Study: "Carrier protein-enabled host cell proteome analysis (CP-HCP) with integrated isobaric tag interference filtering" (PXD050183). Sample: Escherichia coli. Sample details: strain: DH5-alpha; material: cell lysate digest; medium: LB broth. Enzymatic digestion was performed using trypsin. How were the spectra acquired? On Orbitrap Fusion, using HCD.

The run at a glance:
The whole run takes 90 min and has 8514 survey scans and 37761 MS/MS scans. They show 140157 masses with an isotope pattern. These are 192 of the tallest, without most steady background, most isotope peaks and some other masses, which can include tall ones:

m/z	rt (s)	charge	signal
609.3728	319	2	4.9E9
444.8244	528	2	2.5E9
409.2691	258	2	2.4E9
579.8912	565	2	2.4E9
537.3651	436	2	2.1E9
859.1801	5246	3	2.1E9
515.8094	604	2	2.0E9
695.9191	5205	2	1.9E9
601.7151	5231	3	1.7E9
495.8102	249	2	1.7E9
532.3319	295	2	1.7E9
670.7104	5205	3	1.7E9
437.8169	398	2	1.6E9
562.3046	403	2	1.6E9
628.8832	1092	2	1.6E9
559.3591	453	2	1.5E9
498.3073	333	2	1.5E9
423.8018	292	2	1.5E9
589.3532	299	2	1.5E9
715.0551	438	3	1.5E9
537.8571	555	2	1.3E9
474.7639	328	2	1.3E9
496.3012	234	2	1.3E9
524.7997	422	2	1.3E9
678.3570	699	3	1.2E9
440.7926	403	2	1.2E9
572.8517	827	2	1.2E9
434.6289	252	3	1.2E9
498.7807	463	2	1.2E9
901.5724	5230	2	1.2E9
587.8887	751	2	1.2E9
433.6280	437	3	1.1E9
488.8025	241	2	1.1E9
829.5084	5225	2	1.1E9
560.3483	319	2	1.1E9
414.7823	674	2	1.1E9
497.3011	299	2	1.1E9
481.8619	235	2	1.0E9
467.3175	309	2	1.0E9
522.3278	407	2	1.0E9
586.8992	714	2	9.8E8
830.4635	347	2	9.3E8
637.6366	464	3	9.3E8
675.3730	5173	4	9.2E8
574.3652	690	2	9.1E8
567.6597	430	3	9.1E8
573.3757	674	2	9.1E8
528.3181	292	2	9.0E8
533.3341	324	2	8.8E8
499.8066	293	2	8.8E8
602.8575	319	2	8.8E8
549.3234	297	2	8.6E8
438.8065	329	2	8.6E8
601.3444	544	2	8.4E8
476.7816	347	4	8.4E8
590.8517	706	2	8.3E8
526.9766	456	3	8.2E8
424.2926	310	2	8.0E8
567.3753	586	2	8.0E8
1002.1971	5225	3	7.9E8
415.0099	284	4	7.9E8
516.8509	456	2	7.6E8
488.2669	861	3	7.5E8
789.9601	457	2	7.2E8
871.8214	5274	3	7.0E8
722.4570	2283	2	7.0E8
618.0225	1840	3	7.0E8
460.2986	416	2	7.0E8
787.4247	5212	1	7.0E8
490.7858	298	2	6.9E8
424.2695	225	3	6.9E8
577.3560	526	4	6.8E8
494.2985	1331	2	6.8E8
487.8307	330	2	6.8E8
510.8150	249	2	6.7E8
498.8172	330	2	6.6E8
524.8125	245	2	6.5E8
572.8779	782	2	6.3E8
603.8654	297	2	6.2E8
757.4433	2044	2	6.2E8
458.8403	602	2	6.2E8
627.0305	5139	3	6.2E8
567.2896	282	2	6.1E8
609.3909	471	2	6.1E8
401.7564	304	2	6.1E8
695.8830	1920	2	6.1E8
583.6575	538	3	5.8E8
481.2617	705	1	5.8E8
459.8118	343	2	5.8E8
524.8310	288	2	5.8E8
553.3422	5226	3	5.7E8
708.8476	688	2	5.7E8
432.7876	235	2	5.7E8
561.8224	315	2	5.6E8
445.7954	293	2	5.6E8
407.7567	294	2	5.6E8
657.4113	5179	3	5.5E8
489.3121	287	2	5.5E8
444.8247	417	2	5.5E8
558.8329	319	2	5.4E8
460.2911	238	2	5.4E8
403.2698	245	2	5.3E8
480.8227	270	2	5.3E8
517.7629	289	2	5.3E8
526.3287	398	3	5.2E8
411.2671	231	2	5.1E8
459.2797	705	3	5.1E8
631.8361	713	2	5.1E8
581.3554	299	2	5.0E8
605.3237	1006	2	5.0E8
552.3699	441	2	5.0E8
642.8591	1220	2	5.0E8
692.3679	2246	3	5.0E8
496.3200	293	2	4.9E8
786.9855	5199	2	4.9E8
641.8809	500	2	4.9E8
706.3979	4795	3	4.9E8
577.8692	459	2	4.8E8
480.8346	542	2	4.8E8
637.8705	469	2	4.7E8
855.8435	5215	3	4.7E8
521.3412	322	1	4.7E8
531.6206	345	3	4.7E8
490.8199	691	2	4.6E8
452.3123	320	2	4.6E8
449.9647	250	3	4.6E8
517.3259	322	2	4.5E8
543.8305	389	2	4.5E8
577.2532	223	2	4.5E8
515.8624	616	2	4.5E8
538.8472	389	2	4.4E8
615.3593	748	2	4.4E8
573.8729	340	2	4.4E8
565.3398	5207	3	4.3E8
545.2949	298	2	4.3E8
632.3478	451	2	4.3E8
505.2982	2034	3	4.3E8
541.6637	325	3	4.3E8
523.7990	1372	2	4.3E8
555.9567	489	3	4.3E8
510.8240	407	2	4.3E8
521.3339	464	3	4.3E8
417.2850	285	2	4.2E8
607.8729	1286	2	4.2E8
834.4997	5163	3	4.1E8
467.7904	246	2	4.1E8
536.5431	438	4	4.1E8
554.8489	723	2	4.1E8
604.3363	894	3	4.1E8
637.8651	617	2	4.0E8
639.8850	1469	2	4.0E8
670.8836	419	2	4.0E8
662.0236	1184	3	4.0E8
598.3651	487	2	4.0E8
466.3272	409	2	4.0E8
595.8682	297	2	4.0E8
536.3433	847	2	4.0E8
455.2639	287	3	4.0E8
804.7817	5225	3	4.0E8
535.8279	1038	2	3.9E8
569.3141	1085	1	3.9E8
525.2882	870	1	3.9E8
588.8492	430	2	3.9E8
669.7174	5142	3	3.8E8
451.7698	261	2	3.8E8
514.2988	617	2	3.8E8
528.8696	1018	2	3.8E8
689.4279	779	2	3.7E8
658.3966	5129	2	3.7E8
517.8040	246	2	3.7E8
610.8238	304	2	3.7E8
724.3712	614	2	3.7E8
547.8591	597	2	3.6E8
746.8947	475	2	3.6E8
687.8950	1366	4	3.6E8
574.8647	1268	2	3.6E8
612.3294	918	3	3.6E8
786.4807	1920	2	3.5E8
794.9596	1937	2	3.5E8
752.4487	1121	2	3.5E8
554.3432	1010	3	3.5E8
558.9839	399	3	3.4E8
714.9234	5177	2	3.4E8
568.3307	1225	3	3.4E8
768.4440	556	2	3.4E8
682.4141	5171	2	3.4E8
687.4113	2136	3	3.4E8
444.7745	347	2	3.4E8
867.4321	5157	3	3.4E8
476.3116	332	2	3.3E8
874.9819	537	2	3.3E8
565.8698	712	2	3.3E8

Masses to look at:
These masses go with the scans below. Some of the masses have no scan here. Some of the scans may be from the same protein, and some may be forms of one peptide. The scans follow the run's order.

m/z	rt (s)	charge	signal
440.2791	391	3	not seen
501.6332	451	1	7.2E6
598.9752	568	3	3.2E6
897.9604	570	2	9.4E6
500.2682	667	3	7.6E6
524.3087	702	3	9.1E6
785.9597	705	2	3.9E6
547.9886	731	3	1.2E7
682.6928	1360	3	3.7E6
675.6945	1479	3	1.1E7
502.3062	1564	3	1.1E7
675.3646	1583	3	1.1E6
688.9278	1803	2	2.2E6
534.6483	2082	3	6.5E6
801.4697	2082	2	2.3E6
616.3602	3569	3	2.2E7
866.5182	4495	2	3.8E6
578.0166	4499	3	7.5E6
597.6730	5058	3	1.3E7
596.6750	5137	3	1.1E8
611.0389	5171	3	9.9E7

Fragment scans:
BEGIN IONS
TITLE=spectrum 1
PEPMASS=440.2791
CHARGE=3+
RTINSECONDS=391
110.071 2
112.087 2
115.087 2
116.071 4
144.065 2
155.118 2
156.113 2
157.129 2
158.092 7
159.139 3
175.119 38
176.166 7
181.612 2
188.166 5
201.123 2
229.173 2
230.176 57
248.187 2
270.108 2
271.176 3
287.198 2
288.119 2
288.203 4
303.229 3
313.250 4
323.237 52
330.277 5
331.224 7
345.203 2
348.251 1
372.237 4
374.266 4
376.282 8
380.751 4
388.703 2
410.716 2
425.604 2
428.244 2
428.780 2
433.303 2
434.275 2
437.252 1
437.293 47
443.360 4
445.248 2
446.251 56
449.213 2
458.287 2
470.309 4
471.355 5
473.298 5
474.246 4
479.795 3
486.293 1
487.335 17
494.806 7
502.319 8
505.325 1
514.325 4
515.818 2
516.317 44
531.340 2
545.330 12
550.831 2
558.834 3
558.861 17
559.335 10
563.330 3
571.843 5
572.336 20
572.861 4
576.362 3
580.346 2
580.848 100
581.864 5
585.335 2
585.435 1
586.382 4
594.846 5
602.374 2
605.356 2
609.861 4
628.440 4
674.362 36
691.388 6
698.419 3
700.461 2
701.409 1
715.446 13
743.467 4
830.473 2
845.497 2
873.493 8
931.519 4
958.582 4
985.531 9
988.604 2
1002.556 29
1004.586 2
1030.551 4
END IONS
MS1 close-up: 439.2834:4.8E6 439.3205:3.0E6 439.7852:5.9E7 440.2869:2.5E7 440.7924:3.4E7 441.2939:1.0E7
Call: (tmt)-TDIDK(tmt)IR 99%
From: Dihydrolipoyl dehydrogenase (lpdA, P0A9P2)
Fragment ions: 446.25 b2+ | 323.24 y3++ | 437.29 y5++ | 516.32 b5++ | 175.12 y1+ | 674.36 b4+ | 559.34 b3+ | 158.09 y1-NH3+ | 494.81 y6++ | 331.22 b1+ | 471.36 int(K(tmt)I) | 473.30 int(DK(tmt)) | 586.38 int(IDK(tmt)) | 443.36 int(K(tmt)I-CO) | 572.86 b6++ | 743.47 y4-NH3+ | 288.20 y2+ | 372.24 y4-NH3++ | 380.75 y4++ | 628.44 y3-NH3+ | 271.18 y2-NH3+ | 303.23 a1+ | 112.09 imm(R-NH3) | 434.28 precursor-H2O+++ | 988.60 y6+ | 428.78 y5-NH3++ | 428.24 b2-H2O+ | 531.34 a3+ | 701.41 int(DIDK(tmt)) | 486.29 y6-NH3++

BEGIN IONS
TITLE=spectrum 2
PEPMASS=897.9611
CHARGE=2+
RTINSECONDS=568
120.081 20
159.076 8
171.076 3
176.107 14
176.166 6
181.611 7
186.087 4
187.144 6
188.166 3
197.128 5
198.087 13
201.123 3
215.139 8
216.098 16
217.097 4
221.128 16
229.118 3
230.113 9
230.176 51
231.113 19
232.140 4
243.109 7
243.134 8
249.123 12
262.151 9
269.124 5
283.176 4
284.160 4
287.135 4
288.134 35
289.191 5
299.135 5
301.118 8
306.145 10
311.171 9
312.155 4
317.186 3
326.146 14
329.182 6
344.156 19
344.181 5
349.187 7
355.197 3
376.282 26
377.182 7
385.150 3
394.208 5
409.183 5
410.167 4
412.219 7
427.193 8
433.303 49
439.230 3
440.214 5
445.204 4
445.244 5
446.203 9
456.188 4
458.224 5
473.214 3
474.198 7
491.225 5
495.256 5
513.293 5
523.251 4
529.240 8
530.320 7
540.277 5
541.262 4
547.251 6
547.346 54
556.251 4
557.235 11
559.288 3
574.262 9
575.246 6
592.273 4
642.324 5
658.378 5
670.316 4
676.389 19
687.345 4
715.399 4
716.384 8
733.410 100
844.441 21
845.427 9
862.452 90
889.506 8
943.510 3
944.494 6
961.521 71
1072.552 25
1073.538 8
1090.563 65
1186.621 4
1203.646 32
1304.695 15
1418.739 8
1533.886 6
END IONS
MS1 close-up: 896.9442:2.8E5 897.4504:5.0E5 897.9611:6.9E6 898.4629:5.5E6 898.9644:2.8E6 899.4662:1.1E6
Call: FTGANTLEVEGENGK(tmt) 99%
From: Dihydrolipoyl dehydrogenase (lpdA, P0A9P2)
Fragment ions: 733.41 y5+ | 862.45 y6+ | 961.52 y7+ | 1090.56 y8+ | 547.35 y3+ | 433.30 y2+ | 288.13 b3-H2O+ | 1203.65 y9+ | 376.28 y1+ | 1072.55 y8-H2O+ | 844.44 y6-H2O+ | 120.08 imm(F) | 344.16 int(TGAN) | 231.11 b2-H2O+ | 676.39 y4+ | 221.13 a2+ | 216.10 int(NT) | 1304.70 y10+ | 198.09 int(NT-H2O) | 249.12 b2+ | 306.15 b3+ | 574.26 b6-H2O+ | 230.11 int(TGA) | 845.43 y6-NH3+ | 311.17 int(NTL-H2O) | 301.12 int(GEN) | 1073.54 y8-NH3+ | 159.08 int(TG) | 243.13 int(LE) | 215.14 int(TL) | 716.38 y5-NH3+ | 1418.74 y11+ | 474.20 b5-NH3+ | 377.18 b4+ | 349.19 a4+ | 243.11 int(GAN) | 530.32 y3-NH3+ | 575.25 b6-NH3+ | 944.49 y7-NH3+ | 187.14 int(TL-CO) | 329.18 int(NTL) | 269.12 int(ANT-H2O) | 197.13 int(TL-H2O) | 658.38 y4-H2O+ | 458.22 int(NTLE) | 344.18 int(TLE) | 491.23 b5+ | 287.14 int(ANT) | 592.27 b6+ | 1186.62 y9-NH3+ | 186.09 int(AN) | 715.40 y5-H2O+ | 687.35 b7-H2O+ | 473.21 b5-H2O+ | 943.51 y7-H2O+ | 229.12 int(EV) | 201.12 int(EV-CO)

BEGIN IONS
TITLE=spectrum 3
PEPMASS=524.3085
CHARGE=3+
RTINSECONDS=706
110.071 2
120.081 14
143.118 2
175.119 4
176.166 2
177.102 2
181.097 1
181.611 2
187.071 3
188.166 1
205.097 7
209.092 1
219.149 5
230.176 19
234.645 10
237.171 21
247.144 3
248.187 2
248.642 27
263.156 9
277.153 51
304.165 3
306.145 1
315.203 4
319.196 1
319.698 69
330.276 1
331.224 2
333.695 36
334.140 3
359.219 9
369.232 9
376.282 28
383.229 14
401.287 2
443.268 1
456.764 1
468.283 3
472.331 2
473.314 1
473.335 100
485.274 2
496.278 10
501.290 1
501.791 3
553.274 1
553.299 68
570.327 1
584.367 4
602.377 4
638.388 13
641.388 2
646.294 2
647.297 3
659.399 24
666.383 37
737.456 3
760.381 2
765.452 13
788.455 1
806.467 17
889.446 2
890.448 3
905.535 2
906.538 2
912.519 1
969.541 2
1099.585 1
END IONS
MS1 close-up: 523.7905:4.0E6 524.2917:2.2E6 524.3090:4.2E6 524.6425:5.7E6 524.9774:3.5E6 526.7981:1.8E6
Call: (tmt)-EHGIVFGEPK(tmt) 99%
From: Dihydrolipoyl dehydrogenase (lpdA, P0A9P2)
Fragment ions: 473.34 y2+ | 553.30 b3+ | 277.15 b3++ | 666.38 b4+ | 333.70 b4++ | 376.28 y1+ | 248.64 b2++ | 659.40 y4+ | 237.17 y2++ | 806.47 y5+ | 120.08 imm(F) | 383.23 b5++ | 638.39 a4+ | 765.45 b5+ | 496.28 b2+ | 359.22 b1+ | 205.10 int(FG) | 219.15 int(VF-CO) | 584.37 y3-H2O+ | 602.38 y3+ | 737.46 a5+ | 187.07 int(GE) | 247.14 int(VF) | 468.28 a2+ | 331.22 a1+ | 641.39 y4-H2O+ | 906.54 y6+ M+1 | 110.07 imm(H) | 905.54 y6+ | 177.10 int(FG-CO) | 969.54 b7+ | 485.27 b7++ | 788.46 y5-H2O+ | 912.52 b6+ | 456.76 b6++

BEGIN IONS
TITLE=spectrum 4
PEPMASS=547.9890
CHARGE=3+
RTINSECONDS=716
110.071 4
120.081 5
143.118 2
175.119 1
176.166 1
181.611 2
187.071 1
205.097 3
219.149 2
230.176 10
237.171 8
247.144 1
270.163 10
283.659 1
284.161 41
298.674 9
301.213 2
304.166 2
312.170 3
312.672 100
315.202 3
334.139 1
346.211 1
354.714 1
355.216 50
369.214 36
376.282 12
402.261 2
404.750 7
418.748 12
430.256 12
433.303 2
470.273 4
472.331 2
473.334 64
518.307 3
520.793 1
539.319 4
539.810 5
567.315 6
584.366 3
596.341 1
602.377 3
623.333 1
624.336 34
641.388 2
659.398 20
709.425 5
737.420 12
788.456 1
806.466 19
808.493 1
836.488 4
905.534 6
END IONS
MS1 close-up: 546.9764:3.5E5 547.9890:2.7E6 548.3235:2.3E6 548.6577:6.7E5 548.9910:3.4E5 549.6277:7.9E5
Compared with scan 3, this peptide measures about 71.04 Da heavier. The peaks in common include that scan's y1+, y2+, y2++, y3+, y4+, y5+ and y6+. Shifted by that mass, divided by the ion's charge: scan 3's b1+ to 430.26 (b2+ here), b2+ to 567.32 (b3+ here), b2++ to 284.16 (b3++ here), b3+ to 624.34 (b4+ here), b3++ to 312.67 (b4++ here).
Call: (tmt)-AEHGIVFGEPK(tmt) 99%
From: Dihydrolipoyl dehydrogenase (lpdA, P0A9P2)
Fragment ions: 312.67 b4++ | 473.33 y2+ | 284.16 b3++ | 369.21 b5++ | 624.34 b4+ | 659.40 y4+ | 806.47 y5+ | 430.26 b2+ | 376.28 y1+ | 737.42 b5+ | 418.75 b6++ | 237.17 y2++ | 567.32 b3+ | 905.53 y6+ | 709.43 a5+ | 120.08 imm(F) | 110.07 imm(H) | 539.32 a3+ | 836.49 b6+ | 584.37 y3-H2O+ | 602.38 y3+ | 205.10 int(FG) | 402.26 a2+ | 301.21 b1+ | 641.39 y4-H2O+ | 304.17 int(VFG) | 788.46 y5-H2O+ | 596.34 a4+ | 187.07 int(GE) | 808.49 a6+ | 520.79 b8++

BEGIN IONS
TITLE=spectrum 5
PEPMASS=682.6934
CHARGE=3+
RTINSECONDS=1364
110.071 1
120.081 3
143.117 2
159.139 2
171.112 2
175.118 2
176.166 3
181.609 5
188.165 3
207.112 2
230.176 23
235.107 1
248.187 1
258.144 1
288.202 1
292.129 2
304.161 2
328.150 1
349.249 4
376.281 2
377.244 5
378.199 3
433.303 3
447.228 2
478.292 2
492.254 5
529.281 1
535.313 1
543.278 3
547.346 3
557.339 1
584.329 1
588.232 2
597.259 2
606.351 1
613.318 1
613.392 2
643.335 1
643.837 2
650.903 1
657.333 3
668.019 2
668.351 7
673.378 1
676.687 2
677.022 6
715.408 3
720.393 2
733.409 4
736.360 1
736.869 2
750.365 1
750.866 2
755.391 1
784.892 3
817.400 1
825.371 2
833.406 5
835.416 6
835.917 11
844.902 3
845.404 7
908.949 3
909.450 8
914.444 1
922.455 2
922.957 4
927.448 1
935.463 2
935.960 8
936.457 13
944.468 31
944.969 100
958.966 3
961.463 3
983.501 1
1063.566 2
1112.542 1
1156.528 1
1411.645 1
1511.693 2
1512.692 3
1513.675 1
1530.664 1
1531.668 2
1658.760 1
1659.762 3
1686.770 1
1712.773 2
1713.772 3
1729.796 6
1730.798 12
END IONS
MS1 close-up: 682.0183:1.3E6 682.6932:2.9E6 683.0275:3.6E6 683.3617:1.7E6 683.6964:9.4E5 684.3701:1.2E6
Call: (tmt)-FTGANTLEVEGENGK(tmt) and a sodium ion in place of a proton (+21.982 Da), position not fixed by the fragments 40%
From: Dihydrolipoyl dehydrogenase (lpdA, P0A9P2), if the peptide is right
Fragment ions: 835.92 y14++ M+1 | 835.42 y14++ | 677.02 precursor-NH3+++ | 492.25 y7++ | 377.24 b1+ | 349.25 a1+ | 547.35 y3+ | 784.89 y13++ | 378.20 y5++ | 433.30 y2+ | 120.08 imm(F) | 376.28 y1+ | 478.29 b2+ | 1063.57 b8+ | 720.39 b5+ | 676.69 precursor-H2O+++ | 613.32 y9++ | 755.39 y5+ | 535.31 b3+ | 606.35 b4+ | 1112.54 y8+ | 983.50 y7+

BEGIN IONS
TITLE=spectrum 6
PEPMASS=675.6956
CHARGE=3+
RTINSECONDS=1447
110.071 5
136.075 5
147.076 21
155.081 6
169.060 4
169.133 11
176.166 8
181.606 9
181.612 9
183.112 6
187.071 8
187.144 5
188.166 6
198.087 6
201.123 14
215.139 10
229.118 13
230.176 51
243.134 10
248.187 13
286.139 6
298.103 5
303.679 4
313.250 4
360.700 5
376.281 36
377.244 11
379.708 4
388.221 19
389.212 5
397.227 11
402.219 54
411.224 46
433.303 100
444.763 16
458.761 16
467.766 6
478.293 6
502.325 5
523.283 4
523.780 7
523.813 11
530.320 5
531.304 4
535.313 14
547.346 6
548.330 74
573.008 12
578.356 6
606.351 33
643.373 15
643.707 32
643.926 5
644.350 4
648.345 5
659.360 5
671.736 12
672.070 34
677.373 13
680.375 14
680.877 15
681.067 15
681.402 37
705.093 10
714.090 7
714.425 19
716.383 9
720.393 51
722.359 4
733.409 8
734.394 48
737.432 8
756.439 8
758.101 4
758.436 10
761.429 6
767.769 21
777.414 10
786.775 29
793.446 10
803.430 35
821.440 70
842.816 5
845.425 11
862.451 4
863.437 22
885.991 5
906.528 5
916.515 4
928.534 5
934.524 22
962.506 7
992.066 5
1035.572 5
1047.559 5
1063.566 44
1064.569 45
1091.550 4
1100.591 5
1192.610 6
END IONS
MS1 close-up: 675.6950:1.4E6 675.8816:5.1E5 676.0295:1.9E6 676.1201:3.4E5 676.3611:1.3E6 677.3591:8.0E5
Call: (tmt)-FTGANTLEVEGEN(deam)GK(tmt) 99%
From: Dihydrolipoyl dehydrogenase (lpdA, P0A9P2)
Fragment ions: 433.30 y2+ | 548.33 y3+ | 821.44 b6+ | 720.39 b5+ | 734.39 y5+ | 1064.57 b8+ M+1 | 1063.57 b8+ | 376.28 y1+ | 803.43 b6-H2O+ | 606.35 b4+ | 934.52 b7+ | 863.44 y6+ | 201.12 int(EV-CO) | 535.31 b3+ | 229.12 int(EV) | 677.37 y4+ | 377.24 b1+ | 845.43 y6-H2O+ | 793.45 a6+ | 243.13 int(LE) | 215.14 int(TL) | 716.38 y5-H2O+ | 187.07 int(EG) | 962.51 y7+ | 578.36 a4+ | 478.29 b2+ | 1035.57 a8+ | 659.36 y4-H2O+ | 906.53 a7+ | 530.32 y3-H2O+ | 187.14 int(TL-CO) | 531.30 y3-NH3+ | 169.06 int(EG-H2O) | 1091.55 y8+ | 916.52 b7-H2O+

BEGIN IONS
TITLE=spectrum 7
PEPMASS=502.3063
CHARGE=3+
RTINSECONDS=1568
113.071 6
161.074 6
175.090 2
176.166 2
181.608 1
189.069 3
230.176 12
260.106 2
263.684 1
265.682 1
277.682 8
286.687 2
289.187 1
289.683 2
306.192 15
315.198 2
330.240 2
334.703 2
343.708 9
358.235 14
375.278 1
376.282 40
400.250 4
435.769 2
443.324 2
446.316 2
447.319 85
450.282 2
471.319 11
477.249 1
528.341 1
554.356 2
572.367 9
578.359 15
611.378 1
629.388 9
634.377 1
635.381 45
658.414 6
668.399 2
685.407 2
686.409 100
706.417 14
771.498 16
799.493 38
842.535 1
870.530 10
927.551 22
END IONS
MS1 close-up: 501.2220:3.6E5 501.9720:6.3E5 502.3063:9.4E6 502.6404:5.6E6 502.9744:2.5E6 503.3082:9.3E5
Call: (tmt)-QLTGGLAGMAK(tmt) 99%
From: Dihydrolipoyl dehydrogenase (lpdA, P0A9P2)
Fragment ions: 686.41 b5+ | 447.32 y2+ | 635.38 y4+ | 376.28 y1+ | 799.49 b6+ | 927.55 b8+ | 771.50 a6+ | 578.36 y3+ | 358.24 b1+ | 706.42 y5+ | 471.32 b2+ | 870.53 b7+ | 629.39 b4+ | 572.37 b3+ | 658.41 a5+ | 161.07 int(GM-CO) | 189.07 int(GM) | 289.68 y3++ | 330.24 a1+ | 443.32 a2+ | 668.40 b5-H2O+ | 554.36 b3-H2O+ | 842.54 a7+ | 611.38 b4-H2O+

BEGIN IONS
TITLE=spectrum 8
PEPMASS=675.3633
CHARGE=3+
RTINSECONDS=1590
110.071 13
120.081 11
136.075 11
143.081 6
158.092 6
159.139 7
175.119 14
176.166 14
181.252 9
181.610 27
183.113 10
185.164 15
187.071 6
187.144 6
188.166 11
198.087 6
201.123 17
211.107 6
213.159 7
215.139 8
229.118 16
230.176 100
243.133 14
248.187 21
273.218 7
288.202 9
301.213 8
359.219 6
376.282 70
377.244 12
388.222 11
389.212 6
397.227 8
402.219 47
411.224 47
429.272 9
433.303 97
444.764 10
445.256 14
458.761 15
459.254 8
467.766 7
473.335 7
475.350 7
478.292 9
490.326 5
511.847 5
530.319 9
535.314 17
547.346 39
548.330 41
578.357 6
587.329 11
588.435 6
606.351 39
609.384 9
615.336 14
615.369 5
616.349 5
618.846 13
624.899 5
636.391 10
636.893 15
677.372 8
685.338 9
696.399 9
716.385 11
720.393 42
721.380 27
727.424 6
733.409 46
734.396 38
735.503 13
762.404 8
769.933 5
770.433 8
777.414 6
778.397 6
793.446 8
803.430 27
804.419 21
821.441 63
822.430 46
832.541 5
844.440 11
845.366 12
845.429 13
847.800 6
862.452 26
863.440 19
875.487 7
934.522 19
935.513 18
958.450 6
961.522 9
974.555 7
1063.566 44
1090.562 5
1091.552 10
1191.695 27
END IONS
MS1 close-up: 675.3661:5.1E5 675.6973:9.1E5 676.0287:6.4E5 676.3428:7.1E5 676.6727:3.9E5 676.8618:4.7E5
Compared with scan 2, this peptide measures about 229.16 Da heavier. Recurring here: scan 2's y1+, y2+, y3+, y5+, y6+, y7+ and y8+. Shifted by that mass: scan 2's b2+ to 478.29, b3+ to 535.31, b4+ to 606.35, b5+ to 720.39, b6+ to 821.44.
Call: (tmt)-FTGANTLEVEGENGK(tmt) 99%
From: Dihydrolipoyl dehydrogenase (lpdA, P0A9P2)
Fragment ions: 433.30 y2+ | 376.28 y1+ | 821.44 b6+ | 733.41 y5+ | 1063.57 b8+ | 720.39 b5+ | 606.35 b4+ | 547.35 y3+ | 803.43 b6-H2O+ | 862.45 y6+ | 804.42 b6-NH3+ | 934.52 b7+ | 535.31 b3+ | 845.43 y6-NH3+ | 377.24 b1+ | 120.08 imm(F) | 716.39 y5-NH3+ | 844.44 y6-H2O+ | 961.52 y7+ | 530.32 y3-NH3+ | 478.29 b2+ | 793.45 a6+ | 578.36 a4+ | 1090.56 y8+

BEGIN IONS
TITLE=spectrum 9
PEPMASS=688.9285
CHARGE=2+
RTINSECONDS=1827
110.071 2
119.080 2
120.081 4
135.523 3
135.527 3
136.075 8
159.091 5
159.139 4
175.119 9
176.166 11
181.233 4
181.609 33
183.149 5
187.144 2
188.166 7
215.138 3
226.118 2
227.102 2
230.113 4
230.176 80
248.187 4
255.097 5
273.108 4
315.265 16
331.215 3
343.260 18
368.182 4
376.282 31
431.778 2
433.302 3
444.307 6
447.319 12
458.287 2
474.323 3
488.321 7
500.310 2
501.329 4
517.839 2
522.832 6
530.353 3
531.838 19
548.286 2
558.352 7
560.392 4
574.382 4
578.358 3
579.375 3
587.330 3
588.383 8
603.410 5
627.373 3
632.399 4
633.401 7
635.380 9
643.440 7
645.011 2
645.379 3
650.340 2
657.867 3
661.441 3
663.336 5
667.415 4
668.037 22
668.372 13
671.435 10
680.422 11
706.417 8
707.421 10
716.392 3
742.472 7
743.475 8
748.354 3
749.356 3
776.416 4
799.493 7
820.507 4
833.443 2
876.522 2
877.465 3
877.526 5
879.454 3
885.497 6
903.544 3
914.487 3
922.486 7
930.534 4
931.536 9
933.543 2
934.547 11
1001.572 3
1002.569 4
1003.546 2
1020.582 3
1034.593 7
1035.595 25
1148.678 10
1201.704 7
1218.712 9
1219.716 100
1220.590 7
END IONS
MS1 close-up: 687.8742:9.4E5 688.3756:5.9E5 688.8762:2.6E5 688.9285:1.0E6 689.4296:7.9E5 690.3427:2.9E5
Against scan 7, this peptide measures about 128.05 Da lighter. The peaks in common include scan 7's y1+, y2+, y3+, y4+ and y5+. Shifted by that mass: scan 7's b2+ to 343.26 (b1+ here), b3+ to 444.31 (b2+ here), b4+ to 501.33 (b3+ here), b5+ to 558.35 (b4+ here), b6+ to 671.44 (b5+ here).
Call: (tmt)-LTGGLAGMAK(tmt) 99%
From: Dihydrolipoyl dehydrogenase (lpdA, P0A9P2)
Fragment ions: 376.28 y1+ | 343.26 b1+ | 315.27 a1+ | 447.32 y2+ | 680.42 precursor-NH3++ | 671.44 b5+ | 635.38 y4+ | 706.42 y5+ | 742.47 b6+ | 1034.59 y9+ | 799.49 b7+ | 643.44 a5+ | 558.35 b4+ | 444.31 b2+ | 501.33 b3+ | 930.53 b8+ | 578.36 y3+ | 1001.57 b9+ | 530.35 a4+ | 933.54 y8+ | 876.52 y7+

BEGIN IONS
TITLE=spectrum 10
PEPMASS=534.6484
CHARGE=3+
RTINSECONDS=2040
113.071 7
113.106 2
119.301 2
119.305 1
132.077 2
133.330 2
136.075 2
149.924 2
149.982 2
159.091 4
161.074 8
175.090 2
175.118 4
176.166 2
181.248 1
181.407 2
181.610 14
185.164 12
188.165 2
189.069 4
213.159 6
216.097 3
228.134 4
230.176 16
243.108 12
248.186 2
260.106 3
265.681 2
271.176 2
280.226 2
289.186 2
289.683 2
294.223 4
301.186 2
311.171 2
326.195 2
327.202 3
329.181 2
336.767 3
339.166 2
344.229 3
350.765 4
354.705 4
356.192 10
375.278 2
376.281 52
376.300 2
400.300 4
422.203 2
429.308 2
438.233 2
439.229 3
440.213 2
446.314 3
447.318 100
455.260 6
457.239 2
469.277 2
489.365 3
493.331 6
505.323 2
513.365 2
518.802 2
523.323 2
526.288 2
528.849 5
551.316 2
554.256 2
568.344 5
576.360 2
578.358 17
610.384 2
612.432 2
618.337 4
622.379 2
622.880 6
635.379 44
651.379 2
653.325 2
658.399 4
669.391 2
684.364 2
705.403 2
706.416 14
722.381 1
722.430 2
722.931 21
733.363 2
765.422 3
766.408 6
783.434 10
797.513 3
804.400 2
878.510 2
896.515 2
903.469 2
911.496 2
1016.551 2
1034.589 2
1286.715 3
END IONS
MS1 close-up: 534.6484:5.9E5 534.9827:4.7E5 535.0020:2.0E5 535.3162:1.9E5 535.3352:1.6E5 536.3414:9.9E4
Against scan 7, this peptide measures about 97.03 Da heavier. Recurring here: that scan's y1+, y2+, y3+, y3++, y4+ and y5+. Moved by the same mass: that scan's b1+ to 455.26 (b4+ here), b2+ to 568.34 (b5+ here), b3+ to 669.39 (b6+ here), b5+ to 783.43 (b8+ here), b6+ to 896.52 (b9+ here).
Call: VINQLTGGLAGMAK(tmt) 99%
From: Dihydrolipoyl dehydrogenase (lpdA, P0A9P2)
Fragment ions: 447.32 y2+ | 376.28 y1+ | 635.38 y4+ | 578.36 y3+ | 706.42 y5+ | 185.16 a2+ | 243.11 int(NQ) | 783.43 b8+ | 356.19 int(INQ) | 161.07 int(GM-CO) | 455.26 b4+ | 766.41 b8-NH3+ | 213.16 b2+ | 568.34 b5+ | 618.34 y4-NH3+ | 189.07 int(GM) | 228.13 int(IN) | 260.11 int(AGM) | 765.42 b8-H2O+ | 216.10 int(TGG) | 327.20 b3+ | 669.39 b6+ | 329.18 int(LTGG) | 896.52 b9+ | 289.68 y3++ | 457.24 int(NQLT) | 551.32 b5-NH3+ | 469.28 int(INQL) | 651.38 b6-H2O+ | 1034.59 y9+ | 438.23 b4-NH3+ | 878.51 b9-H2O+

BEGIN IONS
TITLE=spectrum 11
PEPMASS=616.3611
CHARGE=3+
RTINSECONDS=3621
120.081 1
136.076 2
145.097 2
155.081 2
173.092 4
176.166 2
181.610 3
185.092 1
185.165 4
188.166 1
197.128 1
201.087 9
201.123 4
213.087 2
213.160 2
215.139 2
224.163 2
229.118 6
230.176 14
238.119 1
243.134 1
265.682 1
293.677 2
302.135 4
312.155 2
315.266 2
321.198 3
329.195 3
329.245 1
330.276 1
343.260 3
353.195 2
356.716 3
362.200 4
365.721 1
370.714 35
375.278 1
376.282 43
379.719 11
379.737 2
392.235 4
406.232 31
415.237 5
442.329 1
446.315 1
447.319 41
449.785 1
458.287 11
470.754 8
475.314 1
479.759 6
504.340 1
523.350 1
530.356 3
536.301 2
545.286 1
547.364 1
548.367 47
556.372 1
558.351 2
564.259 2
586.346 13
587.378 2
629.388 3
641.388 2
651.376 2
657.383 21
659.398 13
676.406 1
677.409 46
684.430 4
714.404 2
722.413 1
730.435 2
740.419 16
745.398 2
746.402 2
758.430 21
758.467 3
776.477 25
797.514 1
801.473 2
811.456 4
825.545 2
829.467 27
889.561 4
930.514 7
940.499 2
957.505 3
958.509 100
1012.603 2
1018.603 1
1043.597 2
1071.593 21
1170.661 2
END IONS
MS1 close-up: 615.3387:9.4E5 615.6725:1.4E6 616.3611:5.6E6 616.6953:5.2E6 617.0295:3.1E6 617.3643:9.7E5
Call: (tmt)-VINQLTGGLAGM(ox)AK(tmt) 90%
From: Dihydrolipoyl dehydrogenase (lpdA, P0A9P2)
Fragment ions: 376.28 y1+ | 447.32 y2+ | 684.43 b4+ | 530.36 y3-CH4SO+ | 1012.60 b8+ | 587.38 y4-CH4SO+ | 651.38 y4+ | 353.20 y5-NH3++ | 224.16 y2++ | 329.25 b1+ | 556.37 b3+ | 722.41 y5+ | 797.51 b5+ | 442.33 b2+

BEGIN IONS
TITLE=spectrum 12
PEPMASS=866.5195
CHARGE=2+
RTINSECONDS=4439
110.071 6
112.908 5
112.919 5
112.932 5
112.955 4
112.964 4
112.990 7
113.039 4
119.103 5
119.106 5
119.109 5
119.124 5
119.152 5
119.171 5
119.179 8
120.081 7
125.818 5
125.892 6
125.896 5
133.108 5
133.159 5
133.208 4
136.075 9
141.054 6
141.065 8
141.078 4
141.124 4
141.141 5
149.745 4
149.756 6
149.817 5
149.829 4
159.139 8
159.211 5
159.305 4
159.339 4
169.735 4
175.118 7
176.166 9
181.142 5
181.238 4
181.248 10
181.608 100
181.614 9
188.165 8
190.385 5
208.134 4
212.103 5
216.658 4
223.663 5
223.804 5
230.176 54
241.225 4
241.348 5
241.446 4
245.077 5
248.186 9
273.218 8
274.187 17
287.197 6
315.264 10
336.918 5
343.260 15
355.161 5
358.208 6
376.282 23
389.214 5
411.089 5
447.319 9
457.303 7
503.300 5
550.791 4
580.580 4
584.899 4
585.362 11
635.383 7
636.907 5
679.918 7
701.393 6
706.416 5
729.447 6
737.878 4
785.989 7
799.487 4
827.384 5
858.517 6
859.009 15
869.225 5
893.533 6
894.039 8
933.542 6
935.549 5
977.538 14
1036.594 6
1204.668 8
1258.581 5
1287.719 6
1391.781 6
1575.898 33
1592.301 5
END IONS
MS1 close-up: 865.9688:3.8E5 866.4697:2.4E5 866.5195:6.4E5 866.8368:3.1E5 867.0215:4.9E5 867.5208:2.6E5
Compared with scan 10, this peptide measures about 130.10 Da heavier. Recurring here: scan 10's y1+, y2+, y4+ and y5+. Shifted by that mass: that scan's b2+ to 343.26 (b1+ here), b3+ to 457.30 (b2+ here), b4+ to 585.36 (b3+ here), b6+ to 799.49 (b5+ here).
Call: (tmt)-INQLTGGLAGMAK(tmt) 90%
From: Dihydrolipoyl dehydrogenase (lpdA, P0A9P2)
Fragment ions: 376.28 y1+ | 343.26 b1+ | 585.36 b3+ | 315.26 a1+ | 447.32 y2+ | 635.38 y4+ | 457.30 b2+ | 933.54 y8+ | 706.42 y5+ | 799.49 b5+

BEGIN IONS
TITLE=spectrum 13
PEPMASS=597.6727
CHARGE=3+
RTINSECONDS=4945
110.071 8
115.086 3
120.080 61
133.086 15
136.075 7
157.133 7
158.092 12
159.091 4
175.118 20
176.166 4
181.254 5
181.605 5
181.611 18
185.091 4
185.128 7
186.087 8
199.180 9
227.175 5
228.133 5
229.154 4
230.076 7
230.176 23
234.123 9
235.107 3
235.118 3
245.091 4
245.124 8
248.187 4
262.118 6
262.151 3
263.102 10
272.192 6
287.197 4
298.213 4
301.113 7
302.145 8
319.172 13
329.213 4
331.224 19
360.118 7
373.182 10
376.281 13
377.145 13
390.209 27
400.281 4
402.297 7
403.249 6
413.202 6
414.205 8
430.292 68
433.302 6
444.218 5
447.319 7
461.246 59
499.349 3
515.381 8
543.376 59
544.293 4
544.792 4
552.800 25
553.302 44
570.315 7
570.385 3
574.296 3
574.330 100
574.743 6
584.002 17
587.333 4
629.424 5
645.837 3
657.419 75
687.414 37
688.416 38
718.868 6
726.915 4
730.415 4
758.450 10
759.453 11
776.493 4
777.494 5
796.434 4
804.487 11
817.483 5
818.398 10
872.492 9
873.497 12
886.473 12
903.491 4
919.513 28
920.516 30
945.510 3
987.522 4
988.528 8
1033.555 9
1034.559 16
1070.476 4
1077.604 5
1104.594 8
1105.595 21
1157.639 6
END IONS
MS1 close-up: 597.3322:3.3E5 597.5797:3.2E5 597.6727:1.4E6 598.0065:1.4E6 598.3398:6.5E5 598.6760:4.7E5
Call: (tmt)-TVINFDNAIIAAGSR 99%
From: Dihydrolipoyl dehydrogenase (lpdA, P0A9P2)
Fragment ions: 574.33 y6+ | 657.42 b4+ | 430.29 b2+ | 120.08 imm(F) | 543.38 b3+ | 461.25 y5+ | 687.41 y7+ | 920.52 b6+ M+1 | 919.51 b6+ | 390.21 y4+ | 175.12 y1+ | 377.15 int(NFD) | 319.17 y3+ | 158.09 y1-NH3+ | 804.49 b5+ | 263.10 int(FD) | 758.45 y8+ | 373.18 y4-NH3+ | 872.49 y9+ | 1033.56 b7+ | 199.18 int(II-CO) | 234.12 int(NF-CO) | 515.38 a3+ | 245.12 y2-NH3+ | 302.15 y3-NH3+ | 1104.59 b8+ | 186.09 int(NA) | 402.30 a2+ | 230.08 int(DN) | 157.13 int(AI-CO) | 185.13 int(AI) | 301.11 int(DNA) | 262.12 int(NF) | 444.22 y5-NH3+ | 227.18 int(II) | 228.13 int(IN) | 987.52 y10+ | 298.21 int(AII) | 262.15 y2+ | 235.11 int(FD-CO)

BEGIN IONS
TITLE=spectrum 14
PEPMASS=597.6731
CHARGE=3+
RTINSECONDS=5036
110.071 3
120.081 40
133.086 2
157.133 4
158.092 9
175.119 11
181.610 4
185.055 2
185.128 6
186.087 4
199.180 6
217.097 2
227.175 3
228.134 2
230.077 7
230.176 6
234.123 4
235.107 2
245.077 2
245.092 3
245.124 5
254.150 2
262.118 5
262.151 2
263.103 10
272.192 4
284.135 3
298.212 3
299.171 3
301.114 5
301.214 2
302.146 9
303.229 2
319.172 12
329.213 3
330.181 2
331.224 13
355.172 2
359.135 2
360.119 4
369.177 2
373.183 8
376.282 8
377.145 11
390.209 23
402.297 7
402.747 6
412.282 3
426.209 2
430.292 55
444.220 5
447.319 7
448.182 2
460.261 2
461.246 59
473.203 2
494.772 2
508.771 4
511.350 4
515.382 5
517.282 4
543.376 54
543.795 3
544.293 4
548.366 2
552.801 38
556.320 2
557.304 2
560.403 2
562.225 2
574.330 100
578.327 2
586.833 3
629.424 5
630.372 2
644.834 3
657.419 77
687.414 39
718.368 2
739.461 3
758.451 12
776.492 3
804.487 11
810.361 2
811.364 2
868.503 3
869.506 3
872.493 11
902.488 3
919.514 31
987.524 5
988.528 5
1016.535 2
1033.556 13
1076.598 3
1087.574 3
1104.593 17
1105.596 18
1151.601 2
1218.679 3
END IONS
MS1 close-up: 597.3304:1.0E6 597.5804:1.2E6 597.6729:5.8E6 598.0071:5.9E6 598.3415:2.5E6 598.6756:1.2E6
Same precursor as scan 13, but 2 min later. The peaks in common include that scan's y3+, y4+, y5+, y6+, y7+, y8+, y9+ and y10+.
Call: (tmt)-TVINFDNAIIAAGSR 99%
From: Dihydrolipoyl dehydrogenase (lpdA, P0A9P2)
Fragment ions: 574.33 y6+ | 657.42 b4+ | 461.25 y5+ | 430.29 b2+ | 543.38 b3+ | 120.08 imm(F) | 687.41 y7+ | 919.51 b6+ | 390.21 y4+ | 1105.60 b8+ M+1 | 1104.59 b8+ | 331.22 b1+ | 1033.56 b7+ | 319.17 y3+ | 758.45 y8+ | 804.49 b5+ | 377.15 int(NFD) | 872.49 y9+ | 175.12 y1+ | 263.10 int(FD) | 302.15 y3-NH3+ | 158.09 y1-NH3+ | 373.18 y4-NH3+ | 402.30 a2+ | 230.08 int(DN) | 185.13 int(AI) | 199.18 int(II-CO) | 262.12 int(NF) | 245.12 y2-NH3+ | 988.53 y10+ M+1 | 444.22 y5-NH3+ | 987.52 y10+ | 515.38 a3+ | 301.11 int(DNA) | 186.09 int(NA) | 157.13 int(AI-CO) | 234.12 int(NF-CO) | 1076.60 a8+ | 298.21 int(AII) | 776.49 a5+ | 1087.57 b8-NH3+ | 227.18 int(II) | 902.49 b6-NH3+ | 299.17 int(NAI) | 412.28 b2-H2O+ | 557.30 y6-NH3+ | 556.32 y6-H2O+ | 228.13 int(IN) | 1016.54 b7-NH3+ | 262.15 y2+ | 448.18 int(FDNA) | 235.11 int(FD-CO)

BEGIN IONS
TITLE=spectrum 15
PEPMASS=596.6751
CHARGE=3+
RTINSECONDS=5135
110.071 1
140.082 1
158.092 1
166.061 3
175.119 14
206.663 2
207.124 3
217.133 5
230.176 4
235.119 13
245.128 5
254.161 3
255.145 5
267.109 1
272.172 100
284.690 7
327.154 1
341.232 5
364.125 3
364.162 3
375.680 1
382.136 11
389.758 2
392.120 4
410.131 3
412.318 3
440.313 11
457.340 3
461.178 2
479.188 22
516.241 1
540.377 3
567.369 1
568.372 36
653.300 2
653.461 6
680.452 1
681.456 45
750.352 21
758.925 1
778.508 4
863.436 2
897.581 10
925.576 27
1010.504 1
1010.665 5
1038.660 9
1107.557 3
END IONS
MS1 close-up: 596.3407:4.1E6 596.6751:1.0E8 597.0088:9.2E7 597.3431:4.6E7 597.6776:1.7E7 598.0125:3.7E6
Call: (tmt)-PIQLPFIPHEDPR 99%
From: Dihydrolipoyl dehydrogenase (lpdA, P0A9P2)
Fragment ions: 272.17 y2+ | 681.46 b4+ | 568.37 b3+ | 925.58 b6+ | 479.19 int(PHED) | 750.35 y6+ | 175.12 y1+ | 235.12 int(PH) | 382.14 int(HED) | 897.58 a6+ | 1038.66 b7+ | 217.13 int(PF-CO) | 255.15 y2-NH3+ | 1010.67 a7+ | 245.13 int(PF) | 778.51 b5+ | 1107.56 y9+ | 364.13 int(HED-H2O) | 254.16 y2-H2O+ | 207.12 int(PH-CO) | 364.16 int(PHE) | 653.30 y5+ | 863.44 y7+ | 110.07 imm(H) | 758.93 b11++ | 1010.50 y8+ | 375.68 y6++ | 158.09 y1-NH3+ | 516.24 y4+ | 327.15 y5++ | 267.11 int(HE)

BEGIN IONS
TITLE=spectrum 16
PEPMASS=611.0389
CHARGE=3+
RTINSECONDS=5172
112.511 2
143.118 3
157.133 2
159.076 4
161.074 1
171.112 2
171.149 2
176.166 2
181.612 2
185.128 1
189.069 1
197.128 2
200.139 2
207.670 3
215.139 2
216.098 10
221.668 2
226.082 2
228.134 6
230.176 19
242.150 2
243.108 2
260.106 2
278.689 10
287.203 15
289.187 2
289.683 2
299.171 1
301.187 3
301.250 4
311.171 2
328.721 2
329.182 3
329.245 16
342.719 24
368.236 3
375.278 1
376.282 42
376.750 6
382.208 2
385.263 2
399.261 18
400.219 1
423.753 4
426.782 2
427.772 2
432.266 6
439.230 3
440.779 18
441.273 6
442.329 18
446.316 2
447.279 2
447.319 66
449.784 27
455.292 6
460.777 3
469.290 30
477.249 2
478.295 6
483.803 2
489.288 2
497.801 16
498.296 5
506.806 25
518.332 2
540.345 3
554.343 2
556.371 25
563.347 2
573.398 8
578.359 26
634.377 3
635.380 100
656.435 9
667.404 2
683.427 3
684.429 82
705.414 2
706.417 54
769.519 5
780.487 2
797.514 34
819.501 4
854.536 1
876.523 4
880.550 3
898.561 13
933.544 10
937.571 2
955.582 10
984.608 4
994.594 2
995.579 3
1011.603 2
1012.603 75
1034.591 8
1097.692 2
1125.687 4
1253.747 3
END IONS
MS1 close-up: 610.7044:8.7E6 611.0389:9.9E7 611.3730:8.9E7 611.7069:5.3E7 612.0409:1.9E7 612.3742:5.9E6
Against scan 10, this peptide measures about 229.17 Da heavier. Recurring here: scan 10's y1+, y2+, y3+, y3++, y4+, y5+ and y9+. Moved by the same mass: scan 10's b2+ to 442.33, b3+ to 556.37, b4+ to 684.43, b5+ to 797.51, b6+ to 898.56.
Call: (tmt)-VINQLTGGLAGMAK(tmt) 99%
From: Dihydrolipoyl dehydrogenase (lpdA, P0A9P2)
Fragment ions: 635.38 y4+ | 684.43 b4+ | 1012.60 b8+ | 447.32 y2+ | 706.42 y5+ | 376.28 y1+ | 797.51 b5+ | 578.36 y3+ | 556.37 b3+ | 442.33 b2+ | 329.25 b1+ | 898.56 b6+ | 216.10 int(TGG) | 933.54 y8+ | 955.58 b7+ | 656.44 a4+ | 1034.59 y9+ | 228.13 int(IN) | 769.52 a5+ | 1125.69 b9+ | 876.52 y7+ | 819.50 y6+ | 984.61 a8+ | 159.08 int(TG) | 301.25 a1+ | 329.18 int(LTGG) | 880.55 b6-H2O+ | 1253.75 b11+ | 995.58 b8-NH3+ | 143.12 int(GL-CO) | 242.15 int(QL) | 243.11 int(NQ) | 937.57 b7-H2O+ | 197.13 int(LT-H2O) | 171.11 int(GL) | 667.40 b4-NH3+ | 260.11 int(AGM) | 994.59 b8-H2O+ | 200.14 int(IN-CO) | 215.14 int(LT) | 780.49 b5-NH3+ | 157.13 int(LA-CO) | 289.68 y3++ | 1097.69 a9+ | 161.07 int(GM-CO) | 299.17 int(GGLA) | 185.13 int(LA) | 400.22 int(QLTG) | 189.07 int(GM)

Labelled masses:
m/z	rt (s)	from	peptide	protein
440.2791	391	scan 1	(tmt)-TDIDK(tmt)IR	lpdA
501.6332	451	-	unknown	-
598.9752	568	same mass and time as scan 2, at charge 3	FTGANTLEVEGENGK(tmt)	lpdA
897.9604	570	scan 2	FTGANTLEVEGENGK(tmt)	lpdA
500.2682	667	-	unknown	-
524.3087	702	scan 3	(tmt)-EHGIVFGEPK(tmt)	lpdA
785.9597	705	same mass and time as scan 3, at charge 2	(tmt)-EHGIVFGEPK(tmt)	lpdA
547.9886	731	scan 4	(tmt)-AEHGIVFGEPK(tmt)	lpdA
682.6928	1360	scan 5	(tmt)-FTGANTLEVEGENGK(tmt) plus a sodium ion in place of a proton (+21.982 Da), site not determined (only a guess)	lpdA, if the peptide is right
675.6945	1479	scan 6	(tmt)-FTGANTLEVEGEN(deam)GK(tmt)	lpdA
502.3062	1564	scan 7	(tmt)-QLTGGLAGMAK(tmt)	lpdA
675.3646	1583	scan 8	(tmt)-FTGANTLEVEGENGK(tmt)	lpdA
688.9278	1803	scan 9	(tmt)-LTGGLAGMAK(tmt)	lpdA
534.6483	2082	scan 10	VINQLTGGLAGMAK(tmt)	lpdA
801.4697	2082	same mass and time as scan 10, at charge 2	VINQLTGGLAGMAK(tmt)	lpdA
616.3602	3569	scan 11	(tmt)-VINQLTGGLAGM(ox)AK(tmt)	lpdA
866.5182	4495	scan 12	(tmt)-INQLTGGLAGMAK(tmt)	lpdA
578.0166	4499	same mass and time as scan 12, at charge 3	(tmt)-INQLTGGLAGMAK(tmt)	lpdA
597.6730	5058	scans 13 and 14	(tmt)-TVINFDNAIIAAGSR	lpdA
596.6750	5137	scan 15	(tmt)-PIQLPFIPHEDPR	lpdA
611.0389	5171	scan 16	(tmt)-VINQLTGGLAGMAK(tmt)	lpdA

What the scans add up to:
- Scans 1, 2, 3, 4, 6, 7, 8, 9, 10, 11, 12, 13, 14, 15 and 16: 10 peptides of Dihydrolipoyl dehydrogenase (lpdA, P0A9P2). These scans cover residues 70-87, 93-106 and 119-161 of its 474 residues. Scan 5 may belong here too.